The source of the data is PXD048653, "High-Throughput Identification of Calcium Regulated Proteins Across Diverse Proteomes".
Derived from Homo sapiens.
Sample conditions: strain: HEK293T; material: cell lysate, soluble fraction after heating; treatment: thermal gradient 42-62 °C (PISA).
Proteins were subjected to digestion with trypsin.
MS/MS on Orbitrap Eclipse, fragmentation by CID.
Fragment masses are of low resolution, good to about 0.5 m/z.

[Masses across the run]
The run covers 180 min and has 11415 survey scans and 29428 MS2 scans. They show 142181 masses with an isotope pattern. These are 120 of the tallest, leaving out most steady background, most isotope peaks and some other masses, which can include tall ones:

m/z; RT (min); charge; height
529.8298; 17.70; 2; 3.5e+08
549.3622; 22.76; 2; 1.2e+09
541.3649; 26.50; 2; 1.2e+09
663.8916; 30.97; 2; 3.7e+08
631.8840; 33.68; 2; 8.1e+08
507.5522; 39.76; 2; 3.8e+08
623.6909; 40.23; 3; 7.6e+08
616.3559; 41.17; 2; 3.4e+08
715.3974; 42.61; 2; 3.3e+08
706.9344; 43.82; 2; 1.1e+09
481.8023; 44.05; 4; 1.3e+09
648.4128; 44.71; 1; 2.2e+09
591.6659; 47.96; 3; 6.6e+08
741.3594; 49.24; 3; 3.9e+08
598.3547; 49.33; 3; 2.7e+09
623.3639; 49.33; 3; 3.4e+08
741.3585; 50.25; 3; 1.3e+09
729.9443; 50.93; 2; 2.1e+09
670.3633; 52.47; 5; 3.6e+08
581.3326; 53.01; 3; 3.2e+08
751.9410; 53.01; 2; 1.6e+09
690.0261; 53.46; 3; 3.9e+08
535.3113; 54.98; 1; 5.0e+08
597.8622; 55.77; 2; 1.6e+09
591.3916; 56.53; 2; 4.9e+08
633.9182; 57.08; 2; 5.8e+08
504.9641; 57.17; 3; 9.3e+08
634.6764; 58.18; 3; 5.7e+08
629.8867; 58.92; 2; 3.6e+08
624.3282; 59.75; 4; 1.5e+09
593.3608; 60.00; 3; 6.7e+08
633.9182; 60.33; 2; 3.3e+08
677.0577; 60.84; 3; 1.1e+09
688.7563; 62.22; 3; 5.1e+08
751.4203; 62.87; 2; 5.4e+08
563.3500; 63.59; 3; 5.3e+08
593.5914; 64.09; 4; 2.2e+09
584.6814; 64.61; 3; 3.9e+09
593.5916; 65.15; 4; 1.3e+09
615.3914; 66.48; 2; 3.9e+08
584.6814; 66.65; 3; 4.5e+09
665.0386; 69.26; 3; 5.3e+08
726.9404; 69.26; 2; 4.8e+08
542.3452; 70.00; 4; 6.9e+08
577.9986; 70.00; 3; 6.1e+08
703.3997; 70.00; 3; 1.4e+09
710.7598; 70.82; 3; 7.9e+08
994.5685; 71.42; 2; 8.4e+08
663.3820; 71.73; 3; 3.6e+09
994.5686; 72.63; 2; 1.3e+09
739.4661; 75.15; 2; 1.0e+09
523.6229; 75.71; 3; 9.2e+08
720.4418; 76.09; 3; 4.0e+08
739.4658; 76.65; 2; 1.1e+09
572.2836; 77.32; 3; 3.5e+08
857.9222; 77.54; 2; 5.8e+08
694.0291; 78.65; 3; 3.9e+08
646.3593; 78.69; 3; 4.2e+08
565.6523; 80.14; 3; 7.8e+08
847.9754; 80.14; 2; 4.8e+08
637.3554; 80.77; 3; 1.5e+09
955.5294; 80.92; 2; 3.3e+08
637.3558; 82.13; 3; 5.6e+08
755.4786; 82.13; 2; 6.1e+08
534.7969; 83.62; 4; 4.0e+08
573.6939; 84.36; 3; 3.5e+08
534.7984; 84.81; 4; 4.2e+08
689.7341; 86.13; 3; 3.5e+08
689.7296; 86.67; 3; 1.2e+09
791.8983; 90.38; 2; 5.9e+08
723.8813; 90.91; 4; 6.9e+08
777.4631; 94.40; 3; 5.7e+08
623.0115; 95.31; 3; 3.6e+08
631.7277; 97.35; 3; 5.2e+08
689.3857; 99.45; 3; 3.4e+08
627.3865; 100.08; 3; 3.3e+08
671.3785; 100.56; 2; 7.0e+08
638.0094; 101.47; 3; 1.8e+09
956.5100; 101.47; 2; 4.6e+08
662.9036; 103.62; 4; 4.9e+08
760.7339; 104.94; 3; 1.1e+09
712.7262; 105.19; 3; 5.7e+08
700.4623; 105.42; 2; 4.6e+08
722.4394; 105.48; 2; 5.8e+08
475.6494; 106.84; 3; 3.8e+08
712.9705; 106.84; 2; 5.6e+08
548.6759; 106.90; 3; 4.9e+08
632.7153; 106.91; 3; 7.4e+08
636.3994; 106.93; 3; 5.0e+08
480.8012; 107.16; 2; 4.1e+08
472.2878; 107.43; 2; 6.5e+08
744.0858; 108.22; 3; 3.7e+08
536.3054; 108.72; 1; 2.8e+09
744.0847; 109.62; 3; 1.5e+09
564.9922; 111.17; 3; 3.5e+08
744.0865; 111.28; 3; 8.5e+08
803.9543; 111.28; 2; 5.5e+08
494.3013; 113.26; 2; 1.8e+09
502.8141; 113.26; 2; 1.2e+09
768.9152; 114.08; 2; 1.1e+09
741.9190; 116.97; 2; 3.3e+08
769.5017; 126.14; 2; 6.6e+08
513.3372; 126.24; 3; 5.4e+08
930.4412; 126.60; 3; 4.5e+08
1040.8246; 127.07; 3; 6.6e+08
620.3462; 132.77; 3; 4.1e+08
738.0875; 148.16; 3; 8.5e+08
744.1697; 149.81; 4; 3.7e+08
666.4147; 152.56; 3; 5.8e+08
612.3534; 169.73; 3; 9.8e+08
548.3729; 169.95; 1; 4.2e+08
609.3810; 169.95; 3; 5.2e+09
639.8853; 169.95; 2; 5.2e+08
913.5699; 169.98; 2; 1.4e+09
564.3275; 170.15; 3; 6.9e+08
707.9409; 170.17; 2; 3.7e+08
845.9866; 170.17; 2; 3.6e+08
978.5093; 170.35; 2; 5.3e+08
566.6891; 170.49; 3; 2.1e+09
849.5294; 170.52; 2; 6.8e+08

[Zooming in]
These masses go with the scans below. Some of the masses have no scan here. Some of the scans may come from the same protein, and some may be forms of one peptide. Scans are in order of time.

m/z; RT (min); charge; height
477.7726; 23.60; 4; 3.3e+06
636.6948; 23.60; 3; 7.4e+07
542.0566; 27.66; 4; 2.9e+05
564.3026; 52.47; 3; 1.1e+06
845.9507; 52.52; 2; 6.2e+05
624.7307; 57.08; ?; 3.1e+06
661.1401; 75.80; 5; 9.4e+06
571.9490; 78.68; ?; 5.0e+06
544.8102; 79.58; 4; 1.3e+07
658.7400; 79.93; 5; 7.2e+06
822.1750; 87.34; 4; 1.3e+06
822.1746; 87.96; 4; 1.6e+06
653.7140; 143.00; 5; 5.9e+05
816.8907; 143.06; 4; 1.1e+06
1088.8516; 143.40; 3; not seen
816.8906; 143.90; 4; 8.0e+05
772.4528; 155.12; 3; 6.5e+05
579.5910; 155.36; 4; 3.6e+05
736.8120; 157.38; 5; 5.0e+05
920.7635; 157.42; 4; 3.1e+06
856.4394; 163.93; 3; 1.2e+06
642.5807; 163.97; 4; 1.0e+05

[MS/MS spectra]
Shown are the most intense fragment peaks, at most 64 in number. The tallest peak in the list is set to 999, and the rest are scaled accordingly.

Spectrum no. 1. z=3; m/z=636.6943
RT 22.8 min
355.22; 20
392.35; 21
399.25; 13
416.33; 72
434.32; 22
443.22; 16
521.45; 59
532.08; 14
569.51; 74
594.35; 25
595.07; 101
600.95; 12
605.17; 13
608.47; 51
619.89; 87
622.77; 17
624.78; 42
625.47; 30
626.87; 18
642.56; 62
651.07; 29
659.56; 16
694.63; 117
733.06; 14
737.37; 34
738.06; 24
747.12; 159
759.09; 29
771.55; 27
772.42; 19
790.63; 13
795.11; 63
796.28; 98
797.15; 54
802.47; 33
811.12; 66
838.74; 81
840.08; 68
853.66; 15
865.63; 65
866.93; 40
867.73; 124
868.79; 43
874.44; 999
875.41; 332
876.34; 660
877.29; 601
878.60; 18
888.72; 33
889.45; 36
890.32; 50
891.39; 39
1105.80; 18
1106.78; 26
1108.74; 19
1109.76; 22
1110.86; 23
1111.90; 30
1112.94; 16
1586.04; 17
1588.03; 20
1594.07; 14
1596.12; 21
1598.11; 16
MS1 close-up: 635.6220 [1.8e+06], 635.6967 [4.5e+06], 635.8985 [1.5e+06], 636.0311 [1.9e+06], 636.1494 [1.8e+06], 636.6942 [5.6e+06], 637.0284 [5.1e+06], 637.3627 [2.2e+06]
Candidate peptides:
#1 (+304.21)-SESPK(+304.21)EPEQLR, probability 99%
Identified fragments:
355.22; 20 [unassigned]
392.35; 21 [b1+]
399.25; 13 [unassigned]
416.33; 72 [y3+]
434.32; 22 [unassigned]
443.22; 16 [unassigned]
521.45; 59 [b2+]
532.08; 14 [unassigned]
569.51; 74 [b5++]
594.35; 25 [unassigned]
595.07; 101 [unassigned]
600.95; 12 [unassigned]
605.17; 13 [unassigned]
608.47; 51 [b3+]
619.89; 87 [unassigned]
622.77; 17 [unassigned]
624.78; 42 [unassigned]
625.47; 30 [unassigned]
626.87; 18 [unassigned]
642.56; 62 [y5+]
651.07; 29 [y8++]
659.56; 16 [unassigned]
694.63; 117 [y9++]
733.06; 14 [unassigned]
737.37; 34 [unassigned]
738.06; 24 [b8-H2O++]
747.12; 159 [b8++]
759.09; 29 [y10++]
771.55; 27 [y6+]
772.42; 19 [unassigned]
790.63; 13 [unassigned]
795.11; 63 [unassigned]
796.28; 98 [unassigned]
797.15; 54 [unassigned]
802.47; 33 [unassigned]
811.12; 66 [b9++]
838.74; 81 [unassigned]
840.08; 68 [unassigned]
853.66; 15 [unassigned]
865.63; 65 [unassigned]
866.93; 40 [unassigned]
867.73; 124 [b10++]
868.79; 43 [unassigned]
874.44; 999 [unassigned]
875.41; 332 [unassigned]
876.34; 660 [unassigned]
877.29; 601 [unassigned]
878.60; 18 [unassigned]
888.72; 33 [unassigned]
889.45; 36 [unassigned]
890.32; 50 [unassigned]
891.39; 39 [unassigned]
1105.80; 18 [unassigned]
1106.78; 26 [unassigned]
1108.74; 19 [unassigned]
1109.76; 22 [unassigned]
1110.86; 23 [unassigned]
1111.90; 30 [unassigned]
1112.94; 16 [unassigned]
1586.04; 17 [unassigned]
1588.03; 20 [unassigned]
1594.07; 14 [unassigned]
1596.12; 21 [unassigned]
1598.11; 16 [unassigned]

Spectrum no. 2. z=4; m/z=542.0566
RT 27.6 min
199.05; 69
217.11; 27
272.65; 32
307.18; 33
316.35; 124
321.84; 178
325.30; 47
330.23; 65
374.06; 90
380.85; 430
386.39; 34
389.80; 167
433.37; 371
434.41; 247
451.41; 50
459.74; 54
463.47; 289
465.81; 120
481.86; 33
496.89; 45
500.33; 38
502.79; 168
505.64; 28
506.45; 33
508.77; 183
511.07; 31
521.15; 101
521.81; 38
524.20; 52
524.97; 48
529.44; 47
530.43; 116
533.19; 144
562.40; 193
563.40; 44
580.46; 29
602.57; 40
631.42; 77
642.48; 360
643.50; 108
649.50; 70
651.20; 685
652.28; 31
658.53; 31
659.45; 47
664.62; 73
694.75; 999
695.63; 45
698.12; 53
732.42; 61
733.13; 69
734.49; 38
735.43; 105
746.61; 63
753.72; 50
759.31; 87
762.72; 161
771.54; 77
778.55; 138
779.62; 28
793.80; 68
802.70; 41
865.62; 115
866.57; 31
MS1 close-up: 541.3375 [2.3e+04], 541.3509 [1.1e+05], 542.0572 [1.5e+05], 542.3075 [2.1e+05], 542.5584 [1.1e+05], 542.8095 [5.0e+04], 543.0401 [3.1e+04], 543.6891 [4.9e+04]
Compared with scan 1, the neutral mass is about 257.14 Da heavier. Recurring here: scan 1's y5+, y6+, y8++, y9++ and y10++. Moved by the same mass, divided by the ion's charge: that scan's b1+ to 649.50 (b3+ here), b2+ to 778.55 (b4+ here), b3+ to 865.62 (b5+ here), b5++ to 698.12 (b7++ here).
Candidate peptides:
#1 (+42.01)-SK(+304.21)SESPK(+304.21)EPEQLR, probability 99%
Identified fragments:
199.05; 69 [unassigned]
217.11; 27 [unassigned]
272.65; 32 [unassigned]
307.18; 33 [unassigned]
316.35; 124 [unassigned]
321.84; 178 [y5++]
325.30; 47 [unassigned]
330.23; 65 [unassigned]
374.06; 90 [unassigned]
380.85; 430 [unassigned]
386.39; 34 [y6++]
389.80; 167 [b4++]
433.37; 371 [b5++]
434.41; 247 [unassigned]
451.41; 50 [unassigned]
459.74; 54 [unassigned]
463.47; 289 [y9+++]
465.81; 120 [b7+++]
481.86; 33 [b6++]
496.89; 45 [unassigned]
500.33; 38 [unassigned]
502.79; 168 [unassigned]
505.64; 28 [unassigned]
506.45; 33 [unassigned]
508.77; 183 [b8+++]
511.07; 31 [unassigned]
521.15; 101 [unassigned]
521.81; 38 [unassigned]
524.20; 52 [unassigned]
524.97; 48 [unassigned]
529.44; 47 [unassigned]
530.43; 116 [unassigned]
533.19; 144 [unassigned]
562.40; 193 [b2+]
563.40; 44 [b2+ iso1]
580.46; 29 [unassigned]
602.57; 40 [y7++]
631.42; 77 [unassigned]
642.48; 360 [y5+]
643.50; 108 [y5+ iso1]
649.50; 70 [b3+]
651.20; 685 [y8++]
652.28; 31 [unassigned]
658.53; 31 [unassigned]
659.45; 47 [unassigned]
664.62; 73 [unassigned]
694.75; 999 [y9++]
695.63; 45 [unassigned]
698.12; 53 [b7++]
732.42; 61 [unassigned]
733.13; 69 [unassigned]
734.49; 38 [unassigned]
735.43; 105 [unassigned]
746.61; 63 [unassigned]
753.72; 50 [unassigned]
759.31; 87 [y10++]
762.72; 161 [b8++]
771.54; 77 [y6+]
778.55; 138 [b4+]
779.62; 28 [b4+ iso1]
793.80; 68 [unassigned]
802.70; 41 [unassigned]
865.62; 115 [b5+]
866.57; 31 [unassigned]

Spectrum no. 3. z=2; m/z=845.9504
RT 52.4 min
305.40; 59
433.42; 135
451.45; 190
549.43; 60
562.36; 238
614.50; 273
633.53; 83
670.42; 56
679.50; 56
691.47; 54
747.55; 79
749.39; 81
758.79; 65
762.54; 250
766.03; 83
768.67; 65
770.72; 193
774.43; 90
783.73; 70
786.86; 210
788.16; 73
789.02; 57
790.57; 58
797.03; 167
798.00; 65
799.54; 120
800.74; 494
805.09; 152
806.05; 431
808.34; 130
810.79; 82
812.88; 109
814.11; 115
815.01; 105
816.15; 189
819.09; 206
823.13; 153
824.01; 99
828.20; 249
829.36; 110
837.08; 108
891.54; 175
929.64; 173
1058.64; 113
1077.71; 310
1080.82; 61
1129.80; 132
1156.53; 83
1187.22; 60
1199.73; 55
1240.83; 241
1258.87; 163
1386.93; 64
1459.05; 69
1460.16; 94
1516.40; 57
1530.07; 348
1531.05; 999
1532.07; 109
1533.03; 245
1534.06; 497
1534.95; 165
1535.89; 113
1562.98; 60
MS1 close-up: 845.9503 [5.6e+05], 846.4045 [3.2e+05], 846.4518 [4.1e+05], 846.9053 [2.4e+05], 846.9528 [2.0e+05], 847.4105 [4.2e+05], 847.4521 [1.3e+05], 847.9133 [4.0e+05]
Candidate peptides:
#1 (+304.21)-QEAEEWYK(+304.21), probability 99%
Identified fragments:
305.40; 59 [unassigned]
433.42; 135 [b1+]
451.45; 190 [y1+]
549.43; 60 [unassigned]
562.36; 238 [b2+]
614.50; 273 [y2+]
633.53; 83 [b3+]
670.42; 56 [unassigned]
679.50; 56 [unassigned]
691.47; 54 [unassigned]
747.55; 79 [unassigned]
749.39; 81 [unassigned]
758.79; 65 [unassigned]
762.54; 250 [b4+]
766.03; 83 [unassigned]
768.67; 65 [unassigned]
770.72; 193 [unassigned]
774.43; 90 [unassigned]
783.73; 70 [unassigned]
786.86; 210 [unassigned]
788.16; 73 [unassigned]
789.02; 57 [unassigned]
790.57; 58 [unassigned]
797.03; 167 [unassigned]
798.00; 65 [unassigned]
799.54; 120 [unassigned]
800.74; 494 [y3+]
805.09; 152 [unassigned]
806.05; 431 [unassigned]
808.34; 130 [unassigned]
810.79; 82 [unassigned]
812.88; 109 [unassigned]
814.11; 115 [unassigned]
815.01; 105 [unassigned]
816.15; 189 [unassigned]
819.09; 206 [unassigned]
823.13; 153 [unassigned]
824.01; 99 [unassigned]
828.20; 249 [unassigned]
829.36; 110 [unassigned]
837.08; 108 [precursor-H2O++]
891.54; 175 [b5+]
929.64; 173 [y4+]
1058.64; 113 [y5+]
1077.71; 310 [b6+]
1080.82; 61 [unassigned]
1129.80; 132 [y6+]
1156.53; 83 [unassigned]
1187.22; 60 [unassigned]
1199.73; 55 [unassigned]
1240.83; 241 [b7+ or y7-H2O+]
1258.87; 163 [y7+]
1386.93; 64 [unassigned]
1459.05; 69 [unassigned]
1460.16; 94 [unassigned]
1516.40; 57 [unassigned]
1530.07; 348 [unassigned]
1531.05; 999 [unassigned]
1532.07; 109 [unassigned]
1533.03; 245 [unassigned]
1534.06; 497 [unassigned]
1534.95; 165 [unassigned]
1535.89; 113 [unassigned]
1562.98; 60 [unassigned]

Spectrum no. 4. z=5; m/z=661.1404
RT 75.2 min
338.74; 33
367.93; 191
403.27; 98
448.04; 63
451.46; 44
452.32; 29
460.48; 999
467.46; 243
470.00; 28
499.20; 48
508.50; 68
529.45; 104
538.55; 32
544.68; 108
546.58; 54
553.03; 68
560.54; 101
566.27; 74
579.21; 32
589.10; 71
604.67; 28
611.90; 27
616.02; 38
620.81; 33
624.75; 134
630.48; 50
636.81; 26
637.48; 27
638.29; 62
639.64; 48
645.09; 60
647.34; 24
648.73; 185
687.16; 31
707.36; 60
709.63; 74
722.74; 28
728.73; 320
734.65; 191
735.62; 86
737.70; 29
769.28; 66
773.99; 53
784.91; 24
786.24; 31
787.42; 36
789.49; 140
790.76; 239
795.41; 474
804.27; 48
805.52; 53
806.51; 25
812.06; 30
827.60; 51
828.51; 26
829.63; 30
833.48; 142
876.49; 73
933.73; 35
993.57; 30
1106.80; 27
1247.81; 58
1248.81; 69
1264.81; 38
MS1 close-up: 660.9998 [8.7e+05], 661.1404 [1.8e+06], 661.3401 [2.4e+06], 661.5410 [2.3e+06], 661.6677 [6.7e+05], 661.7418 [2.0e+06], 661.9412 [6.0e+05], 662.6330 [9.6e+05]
Candidate peptides:
#1 (+304.21)-SHFEQWGTLTDC(+57.02)VVM(+15.99)RDPNTK(+304.21)R, probability 98%
Identified fragments:
338.74; 33 [unassigned]
367.93; 191 [unassigned]
403.27; 98 [b4++]
448.04; 63 [unassigned]
451.46; 44 [unassigned]
452.32; 29 [unassigned]
460.48; 999 [y5++]
467.46; 243 [b5++]
470.00; 28 [unassigned]
499.20; 48 [unassigned]
508.50; 68 [unassigned]
529.45; 104 [b2+]
538.55; 32 [unassigned]
544.68; 108 [unassigned]
546.58; 54 [unassigned]
553.03; 68 [unassigned]
560.54; 101 [b6++]
566.27; 74 [unassigned]
579.21; 32 [unassigned]
589.10; 71 [unassigned]
604.67; 28 [unassigned]
611.90; 27 [unassigned]
616.02; 38 [unassigned]
620.81; 33 [unassigned]
624.75; 134 [unassigned]
630.48; 50 [unassigned]
636.81; 26 [unassigned]
637.48; 27 [unassigned]
638.29; 62 [unassigned]
639.64; 48 [unassigned]
645.09; 60 [unassigned]
647.34; 24 [unassigned]
648.73; 185 [unassigned]
687.16; 31 [unassigned]
707.36; 60 [unassigned]
709.63; 74 [unassigned]
722.74; 28 [unassigned]
728.73; 320 [y16+++]
734.65; 191 [unassigned]
735.62; 86 [unassigned]
737.70; 29 [unassigned]
769.28; 66 [unassigned]
773.99; 53 [unassigned]
784.91; 24 [unassigned]
786.24; 31 [unassigned]
787.42; 36 [b4-H2O+]
789.49; 140 [unassigned]
790.76; 239 [y17+++]
795.41; 474 [unassigned]
804.27; 48 [unassigned]
805.52; 53 [unassigned]
806.51; 25 [unassigned]
812.06; 30 [unassigned]
827.60; 51 [unassigned]
828.51; 26 [unassigned]
829.63; 30 [unassigned]
833.48; 142 [y18+++]
876.49; 73 [unassigned]
933.73; 35 [unassigned]
993.57; 30 [unassigned]
1106.80; 27 [unassigned]
1247.81; 58 [unassigned]
1248.81; 69 [unassigned]
1264.81; 38 [unassigned]

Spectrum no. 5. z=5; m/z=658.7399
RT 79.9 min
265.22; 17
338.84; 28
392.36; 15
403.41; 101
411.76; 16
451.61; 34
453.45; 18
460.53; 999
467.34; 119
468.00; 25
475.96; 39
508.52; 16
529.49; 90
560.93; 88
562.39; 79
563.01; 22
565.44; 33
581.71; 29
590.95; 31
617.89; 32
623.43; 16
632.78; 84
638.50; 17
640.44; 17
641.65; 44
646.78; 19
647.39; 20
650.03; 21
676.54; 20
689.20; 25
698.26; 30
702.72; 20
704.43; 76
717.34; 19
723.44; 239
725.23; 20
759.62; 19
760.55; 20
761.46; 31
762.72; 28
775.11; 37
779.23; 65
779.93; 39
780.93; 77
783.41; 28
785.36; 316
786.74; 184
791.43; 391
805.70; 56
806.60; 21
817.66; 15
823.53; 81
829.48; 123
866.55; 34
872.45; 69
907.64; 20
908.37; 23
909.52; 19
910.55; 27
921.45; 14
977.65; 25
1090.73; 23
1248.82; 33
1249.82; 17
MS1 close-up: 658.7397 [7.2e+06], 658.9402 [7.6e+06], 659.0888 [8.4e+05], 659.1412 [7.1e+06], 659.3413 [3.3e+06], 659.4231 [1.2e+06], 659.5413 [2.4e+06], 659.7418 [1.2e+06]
Relative to scan 4, this peptide measures about 12.00 Da lighter. Shared peaks include scan 4's b2+, b4++, b5++ and y5++. Moved by the same mass, divided by the ion's charge: that scan's y17+++ to 786.74, y18+++ to 829.48.
Candidate peptides:
#1 (+304.21)-SHFEQW(+3.99)GTLTDC(+57.02)VVMRDPNTK(+304.21)R, probability 85%
Identified fragments:
265.22; 17 [unassigned]
338.84; 28 [b3++]
392.36; 15 [unassigned]
403.41; 101 [b4++]
411.76; 16 [unassigned]
451.61; 34 [unassigned]
453.45; 18 [unassigned]
460.53; 999 [y5++]
467.34; 119 [b5++]
468.00; 25 [unassigned]
475.96; 39 [unassigned]
508.52; 16 [unassigned]
529.49; 90 [b2+]
560.93; 88 [y11+++]
562.39; 79 [b6++]
563.01; 22 [unassigned]
565.44; 33 [unassigned]
581.71; 29 [unassigned]
590.95; 31 [b7++]
617.89; 32 [unassigned]
623.43; 16 [unassigned]
632.78; 84 [y13+++]
638.50; 17 [unassigned]
640.44; 17 [unassigned]
641.65; 44 [unassigned]
646.78; 19 [unassigned]
647.39; 20 [unassigned]
650.03; 21 [unassigned]
676.54; 20 [b3+]
689.20; 25 [unassigned]
698.26; 30 [unassigned]
702.72; 20 [unassigned]
704.43; 76 [unassigned]
717.34; 19 [unassigned]
723.44; 239 [y16+++]
725.23; 20 [unassigned]
759.62; 19 [unassigned]
760.55; 20 [unassigned]
761.46; 31 [unassigned]
762.72; 28 [unassigned]
775.11; 37 [unassigned]
779.23; 65 [unassigned]
779.93; 39 [unassigned]
780.93; 77 [unassigned]
783.41; 28 [unassigned]
785.36; 316 [unassigned]
786.74; 184 [y17+++]
791.43; 391 [b17+++]
805.70; 56 [unassigned]
806.60; 21 [unassigned]
817.66; 15 [unassigned]
823.53; 81 [unassigned]
829.48; 123 [y18+++]
866.55; 34 [unassigned]
872.45; 69 [unassigned]
907.64; 20 [unassigned]
908.37; 23 [unassigned]
909.52; 19 [unassigned]
910.55; 27 [unassigned]
921.45; 14 [unassigned]
977.65; 25 [unassigned]
1090.73; 23 [unassigned]
1248.82; 33 [unassigned]
1249.82; 17 [unassigned]

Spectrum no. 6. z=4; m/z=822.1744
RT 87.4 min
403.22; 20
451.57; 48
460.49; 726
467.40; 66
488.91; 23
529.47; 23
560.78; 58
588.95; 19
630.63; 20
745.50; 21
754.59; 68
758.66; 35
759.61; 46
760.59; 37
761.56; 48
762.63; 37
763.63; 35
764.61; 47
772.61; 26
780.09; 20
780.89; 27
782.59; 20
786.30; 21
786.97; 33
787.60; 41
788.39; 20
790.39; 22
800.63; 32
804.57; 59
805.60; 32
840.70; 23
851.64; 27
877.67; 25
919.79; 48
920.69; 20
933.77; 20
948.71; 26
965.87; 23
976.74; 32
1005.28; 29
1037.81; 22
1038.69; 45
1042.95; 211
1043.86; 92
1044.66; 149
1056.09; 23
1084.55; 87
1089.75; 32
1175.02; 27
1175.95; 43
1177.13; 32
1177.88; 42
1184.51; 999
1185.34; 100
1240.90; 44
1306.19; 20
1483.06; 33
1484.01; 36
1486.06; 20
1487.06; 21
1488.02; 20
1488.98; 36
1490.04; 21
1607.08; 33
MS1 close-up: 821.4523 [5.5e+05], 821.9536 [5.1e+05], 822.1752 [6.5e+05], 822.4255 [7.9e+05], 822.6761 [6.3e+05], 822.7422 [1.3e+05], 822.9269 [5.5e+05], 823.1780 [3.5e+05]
Relative to scan 5, the neutral mass is about 3.99 Da lighter. The peaks in common include scan 5's b2+, b5++ and y5++.
Candidate peptides:
#1 (+304.21)-SHFEQWGTLTDC(+57.02)VVMRDPNTK(+304.21)R, probability 99%
Identified fragments:
403.22; 20 [unassigned]
451.57; 48 [unassigned]
460.49; 726 [y5++]
467.40; 66 [b5++]
488.91; 23 [unassigned]
529.47; 23 [b2+]
560.78; 58 [unassigned]
588.95; 19 [unassigned]
630.63; 20 [unassigned]
745.50; 21 [unassigned]
754.59; 68 [unassigned]
758.66; 35 [unassigned]
759.61; 46 [unassigned]
760.59; 37 [unassigned]
761.56; 48 [unassigned]
762.63; 37 [unassigned]
763.63; 35 [unassigned]
764.61; 47 [unassigned]
772.61; 26 [unassigned]
780.09; 20 [unassigned]
780.89; 27 [unassigned]
782.59; 20 [unassigned]
786.30; 21 [unassigned]
786.97; 33 [unassigned]
787.60; 41 [unassigned]
788.39; 20 [unassigned]
790.39; 22 [unassigned]
800.63; 32 [unassigned]
804.57; 59 [unassigned]
805.60; 32 [unassigned]
840.70; 23 [y11++]
851.64; 27 [unassigned]
877.67; 25 [unassigned]
919.79; 48 [unassigned]
920.69; 20 [unassigned]
933.77; 20 [unassigned]
948.71; 26 [y13++]
965.87; 23 [unassigned]
976.74; 32 [unassigned]
1005.28; 29 [y14++]
1037.81; 22 [unassigned]
1038.69; 45 [unassigned]
1042.95; 211 [unassigned]
1043.86; 92 [unassigned]
1044.66; 149 [unassigned]
1056.09; 23 [unassigned]
1084.55; 87 [y16++]
1089.75; 32 [unassigned]
1175.02; 27 [unassigned]
1175.95; 43 [unassigned]
1177.13; 32 [unassigned]
1177.88; 42 [unassigned]
1184.51; 999 [b17++]
1185.34; 100 [unassigned]
1240.90; 44 [unassigned]
1306.19; 20 [unassigned]
1483.06; 33 [unassigned]
1484.01; 36 [unassigned]
1486.06; 20 [unassigned]
1487.06; 21 [unassigned]
1488.02; 20 [unassigned]
1488.98; 36 [unassigned]
1490.04; 21 [unassigned]
1607.08; 33 [unassigned]

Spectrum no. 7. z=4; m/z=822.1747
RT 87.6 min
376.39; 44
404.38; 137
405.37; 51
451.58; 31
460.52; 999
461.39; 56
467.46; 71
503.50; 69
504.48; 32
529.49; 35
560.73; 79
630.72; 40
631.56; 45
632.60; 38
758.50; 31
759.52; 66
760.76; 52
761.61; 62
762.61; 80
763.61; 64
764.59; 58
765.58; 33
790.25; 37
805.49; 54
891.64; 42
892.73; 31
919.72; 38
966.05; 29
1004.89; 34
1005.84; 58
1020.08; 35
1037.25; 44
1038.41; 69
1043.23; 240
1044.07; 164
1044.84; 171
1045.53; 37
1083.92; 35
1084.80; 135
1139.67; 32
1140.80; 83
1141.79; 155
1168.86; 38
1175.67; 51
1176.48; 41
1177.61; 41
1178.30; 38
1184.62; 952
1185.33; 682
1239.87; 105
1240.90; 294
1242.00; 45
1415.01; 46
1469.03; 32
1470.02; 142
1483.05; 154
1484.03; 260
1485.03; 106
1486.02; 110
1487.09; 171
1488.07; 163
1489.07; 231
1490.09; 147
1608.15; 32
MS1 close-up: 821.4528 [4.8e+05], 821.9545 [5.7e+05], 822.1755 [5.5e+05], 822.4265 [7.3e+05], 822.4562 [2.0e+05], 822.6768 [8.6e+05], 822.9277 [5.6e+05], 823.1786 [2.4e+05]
Same precursor as scan 6 and at about the same time. Shared peaks include scan 6's b2+, b5++ and y5++.
Candidate peptides:
#1 (+304.21)-SHFEQWGTLTDC(+57.02)VVMRDPNTK(+304.21)R, probability 90%
Identified fragments:
376.39; 44 [unassigned]
404.38; 137 [unassigned]
405.37; 51 [unassigned]
451.58; 31 [unassigned]
460.52; 999 [y5++]
461.39; 56 [unassigned]
467.46; 71 [b5++]
503.50; 69 [unassigned]
504.48; 32 [unassigned]
529.49; 35 [b2+]
560.73; 79 [unassigned]
630.72; 40 [unassigned]
631.56; 45 [unassigned]
632.60; 38 [unassigned]
758.50; 31 [unassigned]
759.52; 66 [unassigned]
760.76; 52 [unassigned]
761.61; 62 [unassigned]
762.61; 80 [unassigned]
763.61; 64 [unassigned]
764.59; 58 [unassigned]
765.58; 33 [unassigned]
790.25; 37 [unassigned]
805.49; 54 [unassigned]
891.64; 42 [unassigned]
892.73; 31 [unassigned]
919.72; 38 [unassigned]
966.05; 29 [unassigned]
1004.89; 34 [unassigned]
1005.84; 58 [unassigned]
1020.08; 35 [unassigned]
1037.25; 44 [unassigned]
1038.41; 69 [unassigned]
1043.23; 240 [unassigned]
1044.07; 164 [unassigned]
1044.84; 171 [unassigned]
1045.53; 37 [unassigned]
1083.92; 35 [unassigned]
1084.80; 135 [unassigned]
1139.67; 32 [unassigned]
1140.80; 83 [unassigned]
1141.79; 155 [unassigned]
1168.86; 38 [unassigned]
1175.67; 51 [unassigned]
1176.48; 41 [unassigned]
1177.61; 41 [unassigned]
1178.30; 38 [unassigned]
1184.62; 952 [unassigned]
1185.33; 682 [unassigned]
1239.87; 105 [unassigned]
1240.90; 294 [y18++]
1242.00; 45 [unassigned]
1415.01; 46 [unassigned]
1469.03; 32 [unassigned]
1470.02; 142 [unassigned]
1483.05; 154 [unassigned]
1484.03; 260 [unassigned]
1485.03; 106 [unassigned]
1486.02; 110 [unassigned]
1487.09; 171 [unassigned]
1488.07; 163 [unassigned]
1489.07; 231 [unassigned]
1490.09; 147 [unassigned]
1608.15; 32 [unassigned]

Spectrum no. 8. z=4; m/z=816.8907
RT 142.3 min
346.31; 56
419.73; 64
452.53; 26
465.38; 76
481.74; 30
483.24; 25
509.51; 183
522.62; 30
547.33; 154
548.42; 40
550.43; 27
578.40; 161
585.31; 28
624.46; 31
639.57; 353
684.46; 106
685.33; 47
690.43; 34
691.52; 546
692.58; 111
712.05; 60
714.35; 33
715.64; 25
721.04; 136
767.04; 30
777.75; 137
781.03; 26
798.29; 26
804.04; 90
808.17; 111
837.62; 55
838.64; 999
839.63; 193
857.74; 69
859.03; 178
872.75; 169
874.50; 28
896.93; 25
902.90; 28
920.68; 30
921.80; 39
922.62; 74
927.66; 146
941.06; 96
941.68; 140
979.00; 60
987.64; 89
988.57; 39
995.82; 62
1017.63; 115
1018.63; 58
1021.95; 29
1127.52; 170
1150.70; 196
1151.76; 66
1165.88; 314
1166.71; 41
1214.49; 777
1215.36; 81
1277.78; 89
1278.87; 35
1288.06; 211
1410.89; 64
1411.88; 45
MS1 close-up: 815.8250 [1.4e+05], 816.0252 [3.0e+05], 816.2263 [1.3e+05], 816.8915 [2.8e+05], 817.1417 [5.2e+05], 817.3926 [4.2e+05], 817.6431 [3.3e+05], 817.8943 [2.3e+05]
Candidate peptides:
#1 (+304.21)-C(+57.02)ILFPPDQFEC(+57.02)LYPYPVHHPC(+57.02)DR, probability 99%
Identified fragments:
346.31; 56 [unassigned]
419.73; 64 [unassigned]
452.53; 26 [unassigned]
465.38; 76 [b1+]
481.74; 30 [unassigned]
483.24; 25 [unassigned]
509.51; 183 [y8++]
522.62; 30 [unassigned]
547.33; 154 [y4+]
548.42; 40 [y4+ iso1]
550.43; 27 [a2+]
578.40; 161 [b2+]
585.31; 28 [unassigned]
624.46; 31 [unassigned]
639.57; 353 [y10++]
684.46; 106 [y5+]
685.33; 47 [y5+ iso1]
690.43; 34 [unassigned]
691.52; 546 [b3+]
692.58; 111 [b3+ iso1]
712.05; 60 [unassigned]
714.35; 33 [unassigned]
715.64; 25 [unassigned]
721.04; 136 [y11++]
767.04; 30 [unassigned]
777.75; 137 [y12++ or y18+++]
781.03; 26 [unassigned]
798.29; 26 [unassigned]
804.04; 90 [unassigned]
808.17; 111 [unassigned]
837.62; 55 [unassigned]
838.64; 999 [b4+]
839.63; 193 [b4+ iso1]
857.74; 69 [y13++]
859.03; 178 [y20+++]
872.75; 169 [unassigned]
874.50; 28 [unassigned]
896.93; 25 [unassigned]
902.90; 28 [unassigned]
920.68; 30 [y7+]
921.80; 39 [unassigned]
922.62; 74 [unassigned]
927.66; 146 [unassigned]
941.06; 96 [unassigned]
941.68; 140 [unassigned]
979.00; 60 [unassigned]
987.64; 89 [unassigned]
988.57; 39 [unassigned]
995.82; 62 [y15++]
1017.63; 115 [y8+]
1018.63; 58 [y8+ iso1]
1021.95; 29 [unassigned]
1127.52; 170 [unassigned]
1150.70; 196 [unassigned]
1151.76; 66 [unassigned]
1165.88; 314 [y18++]
1166.71; 41 [unassigned]
1214.49; 777 [y19++]
1215.36; 81 [unassigned]
1277.78; 89 [y10+]
1278.87; 35 [y10+ iso1]
1288.06; 211 [y20++]
1410.89; 64 [unassigned]
1411.88; 45 [unassigned]

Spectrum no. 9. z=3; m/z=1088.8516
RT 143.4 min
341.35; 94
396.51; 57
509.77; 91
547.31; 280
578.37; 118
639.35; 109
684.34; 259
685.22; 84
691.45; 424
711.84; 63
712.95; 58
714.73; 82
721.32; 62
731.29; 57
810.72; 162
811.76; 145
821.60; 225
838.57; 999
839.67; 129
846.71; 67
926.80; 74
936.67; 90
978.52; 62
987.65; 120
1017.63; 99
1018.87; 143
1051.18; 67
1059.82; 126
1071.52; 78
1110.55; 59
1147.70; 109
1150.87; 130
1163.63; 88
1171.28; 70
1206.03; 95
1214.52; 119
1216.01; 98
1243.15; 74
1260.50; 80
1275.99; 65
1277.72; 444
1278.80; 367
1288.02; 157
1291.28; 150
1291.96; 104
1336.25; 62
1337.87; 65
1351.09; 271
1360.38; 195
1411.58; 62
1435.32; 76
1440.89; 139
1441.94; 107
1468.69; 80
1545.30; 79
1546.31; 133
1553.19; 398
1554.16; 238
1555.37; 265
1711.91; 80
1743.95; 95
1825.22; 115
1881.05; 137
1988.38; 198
Same neutral mass as scan 8, in a different charge state. Recurring here: that scan's y4+, y5+, y8+, y10+, y10++, y11++, y19++ and y20++.
Candidate peptides:
#1 (+304.21)-C(+57.02)ILFPPDQFEC(+57.02)LYPYPVHHPC(+57.02)DR, probability 99%
Identified fragments:
341.35; 94 [unassigned]
396.51; 57 [unassigned]
509.77; 91 [unassigned]
547.31; 280 [y4+]
578.37; 118 [b2+]
639.35; 109 [y10++]
684.34; 259 [y5+]
685.22; 84 [y5+ iso1]
691.45; 424 [b3+]
711.84; 63 [unassigned]
712.95; 58 [unassigned]
714.73; 82 [unassigned]
721.32; 62 [y11++]
731.29; 57 [unassigned]
810.72; 162 [unassigned]
811.76; 145 [unassigned]
821.60; 225 [y6+]
838.57; 999 [b4+]
839.67; 129 [b4+ iso1]
846.71; 67 [unassigned]
926.80; 74 [unassigned]
936.67; 90 [unassigned]
978.52; 62 [unassigned]
987.65; 120 [unassigned]
1017.63; 99 [y8+]
1018.87; 143 [unassigned]
1051.18; 67 [unassigned]
1059.82; 126 [y16++]
1071.52; 78 [unassigned]
1110.55; 59 [unassigned]
1147.70; 109 [b7+]
1150.87; 130 [unassigned]
1163.63; 88 [y9-NH3+]
1171.28; 70 [unassigned]
1206.03; 95 [unassigned]
1214.52; 119 [y19++]
1216.01; 98 [unassigned]
1243.15; 74 [unassigned]
1260.50; 80 [unassigned]
1275.99; 65 [b8+]
1277.72; 444 [y10+]
1278.80; 367 [y10+ iso1]
1288.02; 157 [y20++]
1291.28; 150 [b18++]
1291.96; 104 [unassigned]
1336.25; 62 [unassigned]
1337.87; 65 [unassigned]
1351.09; 271 [unassigned]
1360.38; 195 [unassigned]
1411.58; 62 [unassigned]
1435.32; 76 [unassigned]
1440.89; 139 [y11+]
1441.94; 107 [y11+ iso1]
1468.69; 80 [unassigned]
1545.30; 79 [unassigned]
1546.31; 133 [unassigned]
1553.19; 398 [unassigned]
1554.16; 238 [unassigned]
1555.37; 265 [unassigned]
1711.91; 80 [b11+]
1743.95; 95 [unassigned]
1825.22; 115 [b12+]
1881.05; 137 [unassigned]
1988.38; 198 [unassigned]

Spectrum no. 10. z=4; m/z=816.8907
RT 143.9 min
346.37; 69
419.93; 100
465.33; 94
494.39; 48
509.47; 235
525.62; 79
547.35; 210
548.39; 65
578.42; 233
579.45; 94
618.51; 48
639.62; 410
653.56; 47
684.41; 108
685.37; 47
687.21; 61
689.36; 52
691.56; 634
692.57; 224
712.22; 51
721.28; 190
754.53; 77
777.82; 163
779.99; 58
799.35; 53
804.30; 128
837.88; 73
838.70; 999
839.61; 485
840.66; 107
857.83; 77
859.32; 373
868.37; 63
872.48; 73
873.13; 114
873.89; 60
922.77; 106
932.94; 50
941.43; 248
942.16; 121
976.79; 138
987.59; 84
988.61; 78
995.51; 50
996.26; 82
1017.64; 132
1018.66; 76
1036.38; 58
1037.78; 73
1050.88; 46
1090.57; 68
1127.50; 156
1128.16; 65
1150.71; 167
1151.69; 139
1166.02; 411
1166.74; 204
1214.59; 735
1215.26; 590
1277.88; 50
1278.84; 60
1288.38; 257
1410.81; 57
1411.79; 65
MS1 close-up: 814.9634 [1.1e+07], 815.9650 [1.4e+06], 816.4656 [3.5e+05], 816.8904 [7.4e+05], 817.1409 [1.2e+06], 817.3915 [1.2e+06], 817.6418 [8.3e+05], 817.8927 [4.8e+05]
Same precursor as scan 8, but 2 min later. The peaks in common include that scan's b4+, y4+, y5+, y8+, y8++, y10++, y11++ and y15++.
Candidate peptides:
#1 (+304.21)-C(+57.02)ILFPPDQFEC(+57.02)LYPYPVHHPC(+57.02)DR, probability 99%
Identified fragments:
346.37; 69 [unassigned]
419.93; 100 [b4++]
465.33; 94 [b1+]
494.39; 48 [unassigned]
509.47; 235 [y8++]
525.62; 79 [unassigned]
547.35; 210 [y4+]
548.39; 65 [y4+ iso1]
578.42; 233 [b2+]
579.45; 94 [b2+ iso1]
618.51; 48 [unassigned]
639.62; 410 [y10++]
653.56; 47 [unassigned]
684.41; 108 [y5+]
685.37; 47 [y5+ iso1]
687.21; 61 [unassigned]
689.36; 52 [unassigned]
691.56; 634 [b3+]
692.57; 224 [b3+ iso1]
712.22; 51 [unassigned]
721.28; 190 [y11++]
754.53; 77 [unassigned]
777.82; 163 [y12++ or y18+++]
779.99; 58 [unassigned]
799.35; 53 [unassigned]
804.30; 128 [unassigned]
837.88; 73 [unassigned]
838.70; 999 [b4+]
839.61; 485 [b4+ iso1]
840.66; 107 [unassigned]
857.83; 77 [unassigned]
859.32; 373 [unassigned]
868.37; 63 [unassigned]
872.48; 73 [unassigned]
873.13; 114 [unassigned]
873.89; 60 [unassigned]
922.77; 106 [unassigned]
932.94; 50 [unassigned]
941.43; 248 [unassigned]
942.16; 121 [unassigned]
976.79; 138 [unassigned]
987.59; 84 [unassigned]
988.61; 78 [unassigned]
995.51; 50 [y15++]
996.26; 82 [unassigned]
1017.64; 132 [y8+]
1018.66; 76 [y8+ iso1]
1036.38; 58 [unassigned]
1037.78; 73 [unassigned]
1050.88; 46 [unassigned]
1090.57; 68 [unassigned]
1127.50; 156 [unassigned]
1128.16; 65 [unassigned]
1150.71; 167 [unassigned]
1151.69; 139 [unassigned]
1166.02; 411 [unassigned]
1166.74; 204 [unassigned]
1214.59; 735 [unassigned]
1215.26; 590 [unassigned]
1277.88; 50 [unassigned]
1278.84; 60 [y20-H2O++]
1288.38; 257 [unassigned]
1410.81; 57 [unassigned]
1411.79; 65 [unassigned]

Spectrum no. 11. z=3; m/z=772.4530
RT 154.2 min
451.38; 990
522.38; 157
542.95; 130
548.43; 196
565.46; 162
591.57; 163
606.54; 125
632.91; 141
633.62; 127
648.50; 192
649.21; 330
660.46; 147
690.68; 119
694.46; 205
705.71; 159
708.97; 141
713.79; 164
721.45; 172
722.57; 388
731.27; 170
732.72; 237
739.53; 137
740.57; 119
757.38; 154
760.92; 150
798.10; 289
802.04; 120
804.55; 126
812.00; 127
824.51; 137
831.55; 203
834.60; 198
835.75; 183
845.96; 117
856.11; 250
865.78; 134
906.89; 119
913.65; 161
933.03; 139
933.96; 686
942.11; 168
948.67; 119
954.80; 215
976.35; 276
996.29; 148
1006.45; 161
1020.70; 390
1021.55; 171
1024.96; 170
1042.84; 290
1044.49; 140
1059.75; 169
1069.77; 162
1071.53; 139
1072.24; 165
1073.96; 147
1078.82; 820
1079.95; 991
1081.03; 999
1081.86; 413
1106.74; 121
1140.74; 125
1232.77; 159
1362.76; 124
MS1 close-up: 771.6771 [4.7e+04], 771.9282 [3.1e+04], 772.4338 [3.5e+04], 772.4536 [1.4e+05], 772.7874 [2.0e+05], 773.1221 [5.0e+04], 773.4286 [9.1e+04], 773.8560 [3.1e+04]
Candidate peptides:
#1 (+304.21)-WDDIADLVEAK(+304.21)K(+304.21), probability 99%
Identified fragments:
451.38; 990 [y1+]
522.38; 157 [unassigned]
542.95; 130 [unassigned]
548.43; 196 [unassigned]
565.46; 162 [unassigned]
591.57; 163 [unassigned]
606.54; 125 [b2+]
632.91; 141 [unassigned]
633.62; 127 [unassigned]
648.50; 192 [y6++]
649.21; 330 [unassigned]
660.46; 147 [unassigned]
690.68; 119 [unassigned]
694.46; 205 [unassigned]
705.71; 159 [unassigned]
708.97; 141 [unassigned]
713.79; 164 [unassigned]
721.45; 172 [b3+]
722.57; 388 [unassigned]
731.27; 170 [unassigned]
732.72; 237 [unassigned]
739.53; 137 [unassigned]
740.57; 119 [unassigned]
757.38; 154 [unassigned]
760.92; 150 [unassigned]
798.10; 289 [y9++]
802.04; 120 [unassigned]
804.55; 126 [unassigned]
812.00; 127 [unassigned]
824.51; 137 [unassigned]
831.55; 203 [unassigned]
834.60; 198 [b4+]
835.75; 183 [unassigned]
845.96; 117 [unassigned]
856.11; 250 [unassigned]
865.78; 134 [y2-H2O+]
906.89; 119 [unassigned]
913.65; 161 [unassigned]
933.03; 139 [b11++]
933.96; 686 [unassigned]
942.11; 168 [unassigned]
948.67; 119 [unassigned]
954.80; 215 [y3+]
976.35; 276 [unassigned]
996.29; 148 [unassigned]
1006.45; 161 [unassigned]
1020.70; 390 [b6+]
1021.55; 171 [b6+ iso1]
1024.96; 170 [unassigned]
1042.84; 290 [unassigned]
1044.49; 140 [unassigned]
1059.75; 169 [unassigned]
1069.77; 162 [unassigned]
1071.53; 139 [unassigned]
1072.24; 165 [unassigned]
1073.96; 147 [unassigned]
1078.82; 820 [unassigned]
1079.95; 991 [unassigned]
1081.03; 999 [unassigned]
1081.86; 413 [unassigned]
1106.74; 121 [unassigned]
1140.74; 125 [unassigned]
1232.77; 159 [b8+]
1362.76; 124 [unassigned]

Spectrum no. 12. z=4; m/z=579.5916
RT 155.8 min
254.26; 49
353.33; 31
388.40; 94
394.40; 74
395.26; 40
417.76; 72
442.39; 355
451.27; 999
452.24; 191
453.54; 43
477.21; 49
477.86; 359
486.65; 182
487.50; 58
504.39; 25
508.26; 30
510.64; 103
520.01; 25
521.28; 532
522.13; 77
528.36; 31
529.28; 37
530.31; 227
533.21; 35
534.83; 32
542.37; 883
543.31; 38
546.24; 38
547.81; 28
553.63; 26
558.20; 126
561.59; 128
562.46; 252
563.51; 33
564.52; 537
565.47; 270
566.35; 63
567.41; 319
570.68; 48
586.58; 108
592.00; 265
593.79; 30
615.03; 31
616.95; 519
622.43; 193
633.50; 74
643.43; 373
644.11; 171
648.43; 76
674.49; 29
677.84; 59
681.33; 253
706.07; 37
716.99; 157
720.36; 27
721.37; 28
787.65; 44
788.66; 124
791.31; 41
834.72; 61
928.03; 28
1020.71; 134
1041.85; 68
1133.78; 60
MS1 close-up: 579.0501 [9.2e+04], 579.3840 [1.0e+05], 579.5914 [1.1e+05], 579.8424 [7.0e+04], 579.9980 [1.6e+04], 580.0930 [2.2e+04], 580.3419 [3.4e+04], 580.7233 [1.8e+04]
Same neutral mass as scan 11, at another charge, but 2 min later. The peaks in common include scan 11's b3+, b6+, y1+ and y6++.
Candidate peptides:
#1 (+304.21)-WDDIADLVEAK(+304.21)K(+304.21), probability 99%
Identified fragments:
254.26; 49 [unassigned]
353.33; 31 [unassigned]
388.40; 94 [unassigned]
394.40; 74 [unassigned]
395.26; 40 [unassigned]
417.76; 72 [unassigned]
442.39; 355 [y2++]
451.27; 999 [y1+]
452.24; 191 [y1+ iso1]
453.54; 43 [unassigned]
477.21; 49 [unassigned]
477.86; 359 [y3++]
486.65; 182 [unassigned]
487.50; 58 [unassigned]
504.39; 25 [unassigned]
508.26; 30 [unassigned]
510.64; 103 [b6++]
520.01; 25 [unassigned]
521.28; 532 [unassigned]
522.13; 77 [unassigned]
528.36; 31 [unassigned]
529.28; 37 [unassigned]
530.31; 227 [unassigned]
533.21; 35 [unassigned]
534.83; 32 [unassigned]
542.37; 883 [y4++]
543.31; 38 [unassigned]
546.24; 38 [unassigned]
547.81; 28 [unassigned]
553.63; 26 [unassigned]
558.20; 126 [b7-H2O++]
561.59; 128 [unassigned]
562.46; 252 [unassigned]
563.51; 33 [unassigned]
564.52; 537 [unassigned]
565.47; 270 [unassigned]
566.35; 63 [unassigned]
567.41; 319 [b7++]
570.68; 48 [unassigned]
586.58; 108 [unassigned]
592.00; 265 [y5++]
593.79; 30 [unassigned]
615.03; 31 [unassigned]
616.95; 519 [b8++]
622.43; 193 [unassigned]
633.50; 74 [unassigned]
643.43; 373 [unassigned]
644.11; 171 [unassigned]
648.43; 76 [y6++]
674.49; 29 [unassigned]
677.84; 59 [unassigned]
681.33; 253 [b9++]
706.07; 37 [y7++]
716.99; 157 [b10++]
720.36; 27 [unassigned]
721.37; 28 [b3+]
787.65; 44 [unassigned]
788.66; 124 [unassigned]
791.31; 41 [unassigned]
834.72; 61 [unassigned]
928.03; 28 [unassigned]
1020.71; 134 [b6+]
1041.85; 68 [unassigned]
1133.78; 60 [unassigned]

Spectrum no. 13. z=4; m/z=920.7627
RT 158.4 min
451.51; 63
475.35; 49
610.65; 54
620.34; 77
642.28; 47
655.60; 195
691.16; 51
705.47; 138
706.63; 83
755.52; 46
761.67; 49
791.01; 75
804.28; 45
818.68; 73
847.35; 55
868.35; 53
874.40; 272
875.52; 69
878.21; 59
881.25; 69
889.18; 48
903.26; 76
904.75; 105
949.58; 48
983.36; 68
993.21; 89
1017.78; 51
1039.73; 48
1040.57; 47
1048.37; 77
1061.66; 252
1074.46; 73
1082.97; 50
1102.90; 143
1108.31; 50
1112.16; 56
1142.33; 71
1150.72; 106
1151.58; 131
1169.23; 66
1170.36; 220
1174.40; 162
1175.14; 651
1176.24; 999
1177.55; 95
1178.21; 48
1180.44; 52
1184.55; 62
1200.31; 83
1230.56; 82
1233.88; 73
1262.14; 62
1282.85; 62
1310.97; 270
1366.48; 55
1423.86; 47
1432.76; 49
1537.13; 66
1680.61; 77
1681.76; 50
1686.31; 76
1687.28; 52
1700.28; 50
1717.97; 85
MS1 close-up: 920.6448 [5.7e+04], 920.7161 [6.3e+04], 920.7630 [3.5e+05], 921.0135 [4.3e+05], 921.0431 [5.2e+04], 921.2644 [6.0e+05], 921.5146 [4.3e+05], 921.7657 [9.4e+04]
Candidate peptides:
#1 (+304.21)-AVTELNEPLSNEDRNLLSVAYK(+304.21)NVVGAR, probability 99%
Identified fragments:
451.51; 63 [unassigned]
475.35; 49 [b2+]
610.65; 54 [unassigned]
620.34; 77 [unassigned]
642.28; 47 [unassigned]
655.60; 195 [y15+++]
691.16; 51 [y10++]
705.47; 138 [b4+]
706.63; 83 [b4+ iso1]
755.52; 46 [unassigned]
761.67; 49 [unassigned]
791.01; 75 [y12++]
804.28; 45 [unassigned]
818.68; 73 [b5+]
847.35; 55 [unassigned]
868.35; 53 [unassigned]
874.40; 272 [unassigned]
875.52; 69 [unassigned]
878.21; 59 [unassigned]
881.25; 69 [unassigned]
889.18; 48 [unassigned]
903.26; 76 [unassigned]
904.75; 105 [y14++]
949.58; 48 [unassigned]
983.36; 68 [unassigned]
993.21; 89 [unassigned]
1017.78; 51 [unassigned]
1039.73; 48 [unassigned]
1040.57; 47 [unassigned]
1048.37; 77 [unassigned]
1061.66; 252 [b7+]
1074.46; 73 [unassigned]
1082.97; 50 [unassigned]
1102.90; 143 [unassigned]
1108.31; 50 [unassigned]
1112.16; 56 [unassigned]
1142.33; 71 [unassigned]
1150.72; 106 [b18++]
1151.58; 131 [unassigned]
1169.23; 66 [unassigned]
1170.36; 220 [unassigned]
1174.40; 162 [unassigned]
1175.14; 651 [unassigned]
1176.24; 999 [unassigned]
1177.55; 95 [unassigned]
1178.21; 48 [unassigned]
1180.44; 52 [unassigned]
1184.55; 62 [unassigned]
1200.31; 83 [b19++]
1230.56; 82 [unassigned]
1233.88; 73 [unassigned]
1262.14; 62 [unassigned]
1282.85; 62 [unassigned]
1310.97; 270 [unassigned]
1366.48; 55 [unassigned]
1423.86; 47 [unassigned]
1432.76; 49 [unassigned]
1537.13; 66 [unassigned]
1680.61; 77 [unassigned]
1681.76; 50 [unassigned]
1686.31; 76 [unassigned]
1687.28; 52 [unassigned]
1700.28; 50 [unassigned]
1717.97; 85 [b26++]

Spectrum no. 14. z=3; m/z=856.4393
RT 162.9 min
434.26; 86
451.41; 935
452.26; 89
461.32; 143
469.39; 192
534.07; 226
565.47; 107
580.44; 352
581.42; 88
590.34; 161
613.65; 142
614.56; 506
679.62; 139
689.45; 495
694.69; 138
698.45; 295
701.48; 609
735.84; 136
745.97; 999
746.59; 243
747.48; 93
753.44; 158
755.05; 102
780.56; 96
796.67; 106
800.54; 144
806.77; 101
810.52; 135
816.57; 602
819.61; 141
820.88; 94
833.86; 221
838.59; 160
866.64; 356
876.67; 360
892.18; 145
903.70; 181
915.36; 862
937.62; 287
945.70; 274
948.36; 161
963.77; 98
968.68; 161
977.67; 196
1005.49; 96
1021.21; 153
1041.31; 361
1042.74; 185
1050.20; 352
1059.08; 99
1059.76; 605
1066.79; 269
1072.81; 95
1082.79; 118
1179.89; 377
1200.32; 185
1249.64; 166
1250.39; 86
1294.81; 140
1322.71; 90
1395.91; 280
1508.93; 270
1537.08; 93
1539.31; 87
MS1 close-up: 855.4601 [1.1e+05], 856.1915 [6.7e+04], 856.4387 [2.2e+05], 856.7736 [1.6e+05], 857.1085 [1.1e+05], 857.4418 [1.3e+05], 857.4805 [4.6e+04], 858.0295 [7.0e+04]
Candidate peptides:
#1 (+304.21)-FDDAIAELDTLNEDSYK(+304.21), probability 99%
Identified fragments:
434.26; 86 [unassigned]
451.41; 935 [y1+]
452.26; 89 [y1+ iso1]
461.32; 143 [unassigned]
469.39; 192 [unassigned]
534.07; 226 [unassigned]
565.47; 107 [unassigned]
580.44; 352 [unassigned]
581.42; 88 [unassigned]
590.34; 161 [b8++]
613.65; 142 [unassigned]
614.56; 506 [y2+]
679.62; 139 [unassigned]
689.45; 495 [b10-H2O++]
694.69; 138 [unassigned]
698.45; 295 [b10++]
701.48; 609 [y3+]
735.84; 136 [unassigned]
745.97; 999 [b11-H2O++]
746.59; 243 [unassigned]
747.48; 93 [unassigned]
753.44; 158 [b4+]
755.05; 102 [b11++]
780.56; 96 [unassigned]
796.67; 106 [unassigned]
800.54; 144 [unassigned]
806.77; 101 [unassigned]
810.52; 135 [unassigned]
816.57; 602 [y4+]
819.61; 141 [unassigned]
820.88; 94 [unassigned]
833.86; 221 [unassigned]
838.59; 160 [a5+]
866.64; 356 [b5+]
876.67; 360 [b13++]
892.18; 145 [unassigned]
903.70; 181 [unassigned]
915.36; 862 [unassigned]
937.62; 287 [b6+]
945.70; 274 [y5+]
948.36; 161 [unassigned]
963.77; 98 [unassigned]
968.68; 161 [b15-H2O++]
977.67; 196 [b15++]
1005.49; 96 [unassigned]
1021.21; 153 [unassigned]
1041.31; 361 [unassigned]
1042.74; 185 [y6-NH3+]
1050.20; 352 [unassigned]
1059.08; 99 [unassigned]
1059.76; 605 [y6+]
1066.79; 269 [b7+]
1072.81; 95 [unassigned]
1082.79; 118 [unassigned]
1179.89; 377 [b8+]
1200.32; 185 [unassigned]
1249.64; 166 [unassigned]
1250.39; 86 [unassigned]
1294.81; 140 [b9+]
1322.71; 90 [unassigned]
1395.91; 280 [b10+]
1508.93; 270 [b11+]
1537.08; 93 [unassigned]
1539.31; 87 [unassigned]

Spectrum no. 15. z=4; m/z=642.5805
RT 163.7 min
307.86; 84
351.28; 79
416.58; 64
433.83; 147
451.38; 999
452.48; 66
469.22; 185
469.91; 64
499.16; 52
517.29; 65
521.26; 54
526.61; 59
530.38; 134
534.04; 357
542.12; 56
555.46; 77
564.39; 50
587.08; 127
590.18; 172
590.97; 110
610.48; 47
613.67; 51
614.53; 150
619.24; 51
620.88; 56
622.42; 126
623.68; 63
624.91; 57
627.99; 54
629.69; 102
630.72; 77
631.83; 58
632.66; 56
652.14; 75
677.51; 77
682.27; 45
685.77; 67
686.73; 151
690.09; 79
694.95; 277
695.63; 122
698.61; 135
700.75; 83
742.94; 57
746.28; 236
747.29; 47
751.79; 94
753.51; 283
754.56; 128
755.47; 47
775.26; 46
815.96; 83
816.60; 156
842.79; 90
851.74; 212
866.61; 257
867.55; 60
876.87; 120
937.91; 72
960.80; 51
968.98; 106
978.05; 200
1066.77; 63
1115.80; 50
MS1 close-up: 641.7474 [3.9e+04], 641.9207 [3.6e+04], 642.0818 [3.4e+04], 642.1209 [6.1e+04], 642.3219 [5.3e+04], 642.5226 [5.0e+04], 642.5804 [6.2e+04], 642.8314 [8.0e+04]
The same neutral mass as scan 14, at another charge. Recurring here: that scan's b4+, b5+, b7+, b10++, b13++, y1+, y2+ and y4+.
Candidate peptides:
#1 (+304.21)-FDDAIAELDTLNEDSYK(+304.21), probability 99%
Identified fragments:
307.86; 84 [y2++]
351.28; 79 [unassigned]
416.58; 64 [unassigned]
433.83; 147 [b5++]
451.38; 999 [y1+]
452.48; 66 [unassigned]
469.22; 185 [unassigned]
469.91; 64 [unassigned]
499.16; 52 [unassigned]
517.29; 65 [unassigned]
521.26; 54 [unassigned]
526.61; 59 [unassigned]
530.38; 134 [y6++]
534.04; 357 [b7++]
542.12; 56 [unassigned]
555.46; 77 [unassigned]
564.39; 50 [unassigned]
587.08; 127 [y7++]
590.18; 172 [unassigned]
590.97; 110 [unassigned]
610.48; 47 [unassigned]
613.67; 51 [unassigned]
614.53; 150 [y2+]
619.24; 51 [unassigned]
620.88; 56 [unassigned]
622.42; 126 [unassigned]
623.68; 63 [unassigned]
624.91; 57 [unassigned]
627.99; 54 [unassigned]
629.69; 102 [unassigned]
630.72; 77 [unassigned]
631.83; 58 [unassigned]
632.66; 56 [unassigned]
652.14; 75 [unassigned]
677.51; 77 [unassigned]
682.27; 45 [unassigned]
685.77; 67 [unassigned]
686.73; 151 [unassigned]
690.09; 79 [unassigned]
694.95; 277 [y9++]
695.63; 122 [unassigned]
698.61; 135 [b10++]
700.75; 83 [unassigned]
742.94; 57 [unassigned]
746.28; 236 [unassigned]
747.29; 47 [unassigned]
751.79; 94 [y10++]
753.51; 283 [b4+]
754.56; 128 [b4+ iso1]
755.47; 47 [unassigned]
775.26; 46 [unassigned]
815.96; 83 [y11++]
816.60; 156 [y4+]
842.79; 90 [y12-H2O++]
851.74; 212 [y12++]
866.61; 257 [b5+]
867.55; 60 [unassigned]
876.87; 120 [b13++]
937.91; 72 [unassigned]
960.80; 51 [unassigned]
968.98; 106 [unassigned]
978.05; 200 [unassigned]
1066.77; 63 [b7+]
1115.80; 50 [unassigned]

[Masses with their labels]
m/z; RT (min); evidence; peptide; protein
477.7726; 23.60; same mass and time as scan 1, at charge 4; (+304.21)-SESPK(+304.21)EPEQLR; HNRNPA1 (or a close relative)
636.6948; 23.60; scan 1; (+304.21)-SESPK(+304.21)EPEQLR; HNRNPA1 (or a close relative)
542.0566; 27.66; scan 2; (+42.01)-SK(+304.21)SESPK(+304.21)EPEQLR; HNRNPA1 (or a close relative)
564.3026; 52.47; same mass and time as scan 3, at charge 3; (+304.21)-QEAEEWYK(+304.21); VIM (or a close relative)
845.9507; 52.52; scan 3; (+304.21)-QEAEEWYK(+304.21); VIM (or a close relative)
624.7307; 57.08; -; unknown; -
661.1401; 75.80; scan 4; (+304.21)-SHFEQWGTLTDC(+57.02)VVM(+15.99)RDPNTK(+304.21)R; HNRNPA1 (or a close relative)
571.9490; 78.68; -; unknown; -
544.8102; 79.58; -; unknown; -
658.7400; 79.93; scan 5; (+304.21)-SHFEQW(+3.99)GTLTDC(+57.02)VVMRDPNTK(+304.21)R; HNRNPA1 (or a close relative)
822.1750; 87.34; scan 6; (+304.21)-SHFEQWGTLTDC(+57.02)VVMRDPNTK(+304.21)R; HNRNPA1 (or a close relative)
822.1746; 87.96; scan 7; (+304.21)-SHFEQWGTLTDC(+57.02)VVMRDPNTK(+304.21)R; HNRNPA1 (or a close relative)
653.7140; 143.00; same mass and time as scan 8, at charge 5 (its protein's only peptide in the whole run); (+304.21)-C(+57.02)ILFPPDQFEC(+57.02)LYPYPVHHPC(+57.02)DR; HIF1AN (rests on one peptide)
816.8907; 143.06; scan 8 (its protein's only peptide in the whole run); (+304.21)-C(+57.02)ILFPPDQFEC(+57.02)LYPYPVHHPC(+57.02)DR; HIF1AN (rests on one peptide)
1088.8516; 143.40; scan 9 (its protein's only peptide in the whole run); (+304.21)-C(+57.02)ILFPPDQFEC(+57.02)LYPYPVHHPC(+57.02)DR; HIF1AN (rests on one peptide)
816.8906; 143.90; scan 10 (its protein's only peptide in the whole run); (+304.21)-C(+57.02)ILFPPDQFEC(+57.02)LYPYPVHHPC(+57.02)DR; HIF1AN (rests on one peptide)
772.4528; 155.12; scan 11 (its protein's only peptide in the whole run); (+304.21)-WDDIADLVEAK(+304.21)K(+304.21); KATNA1 (rests on one peptide)
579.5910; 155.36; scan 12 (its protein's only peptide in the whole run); (+304.21)-WDDIADLVEAK(+304.21)K(+304.21); KATNA1 (rests on one peptide)
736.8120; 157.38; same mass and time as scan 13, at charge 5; (+304.21)-AVTELNEPLSNEDRNLLSVAYK(+304.21)NVVGAR; YWHAH
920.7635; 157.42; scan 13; (+304.21)-AVTELNEPLSNEDRNLLSVAYK(+304.21)NVVGAR; YWHAH
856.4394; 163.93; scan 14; (+304.21)-FDDAIAELDTLNEDSYK(+304.21); YWHAH (or a close relative)
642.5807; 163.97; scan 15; (+304.21)-FDDAIAELDTLNEDSYK(+304.21); YWHAH (or a close relative)

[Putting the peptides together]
- Scans 1, 2, 4, 5, 6 and 7: 3 peptides of Heterogeneous nuclear ribonucleoprotein A1 (HNRNPA1, P09651). These scans cover residues 2-14 and 32-53 of its 372 residues. Each could also come from a close relative.
- Scans 13, 14 and 15: 2 peptides of 14-3-3 protein eta (YWHAH, Q04917). These scans cover residues 29-56 and 201-217 of its 246 residues. 1 of the peptides could also come from a close relative.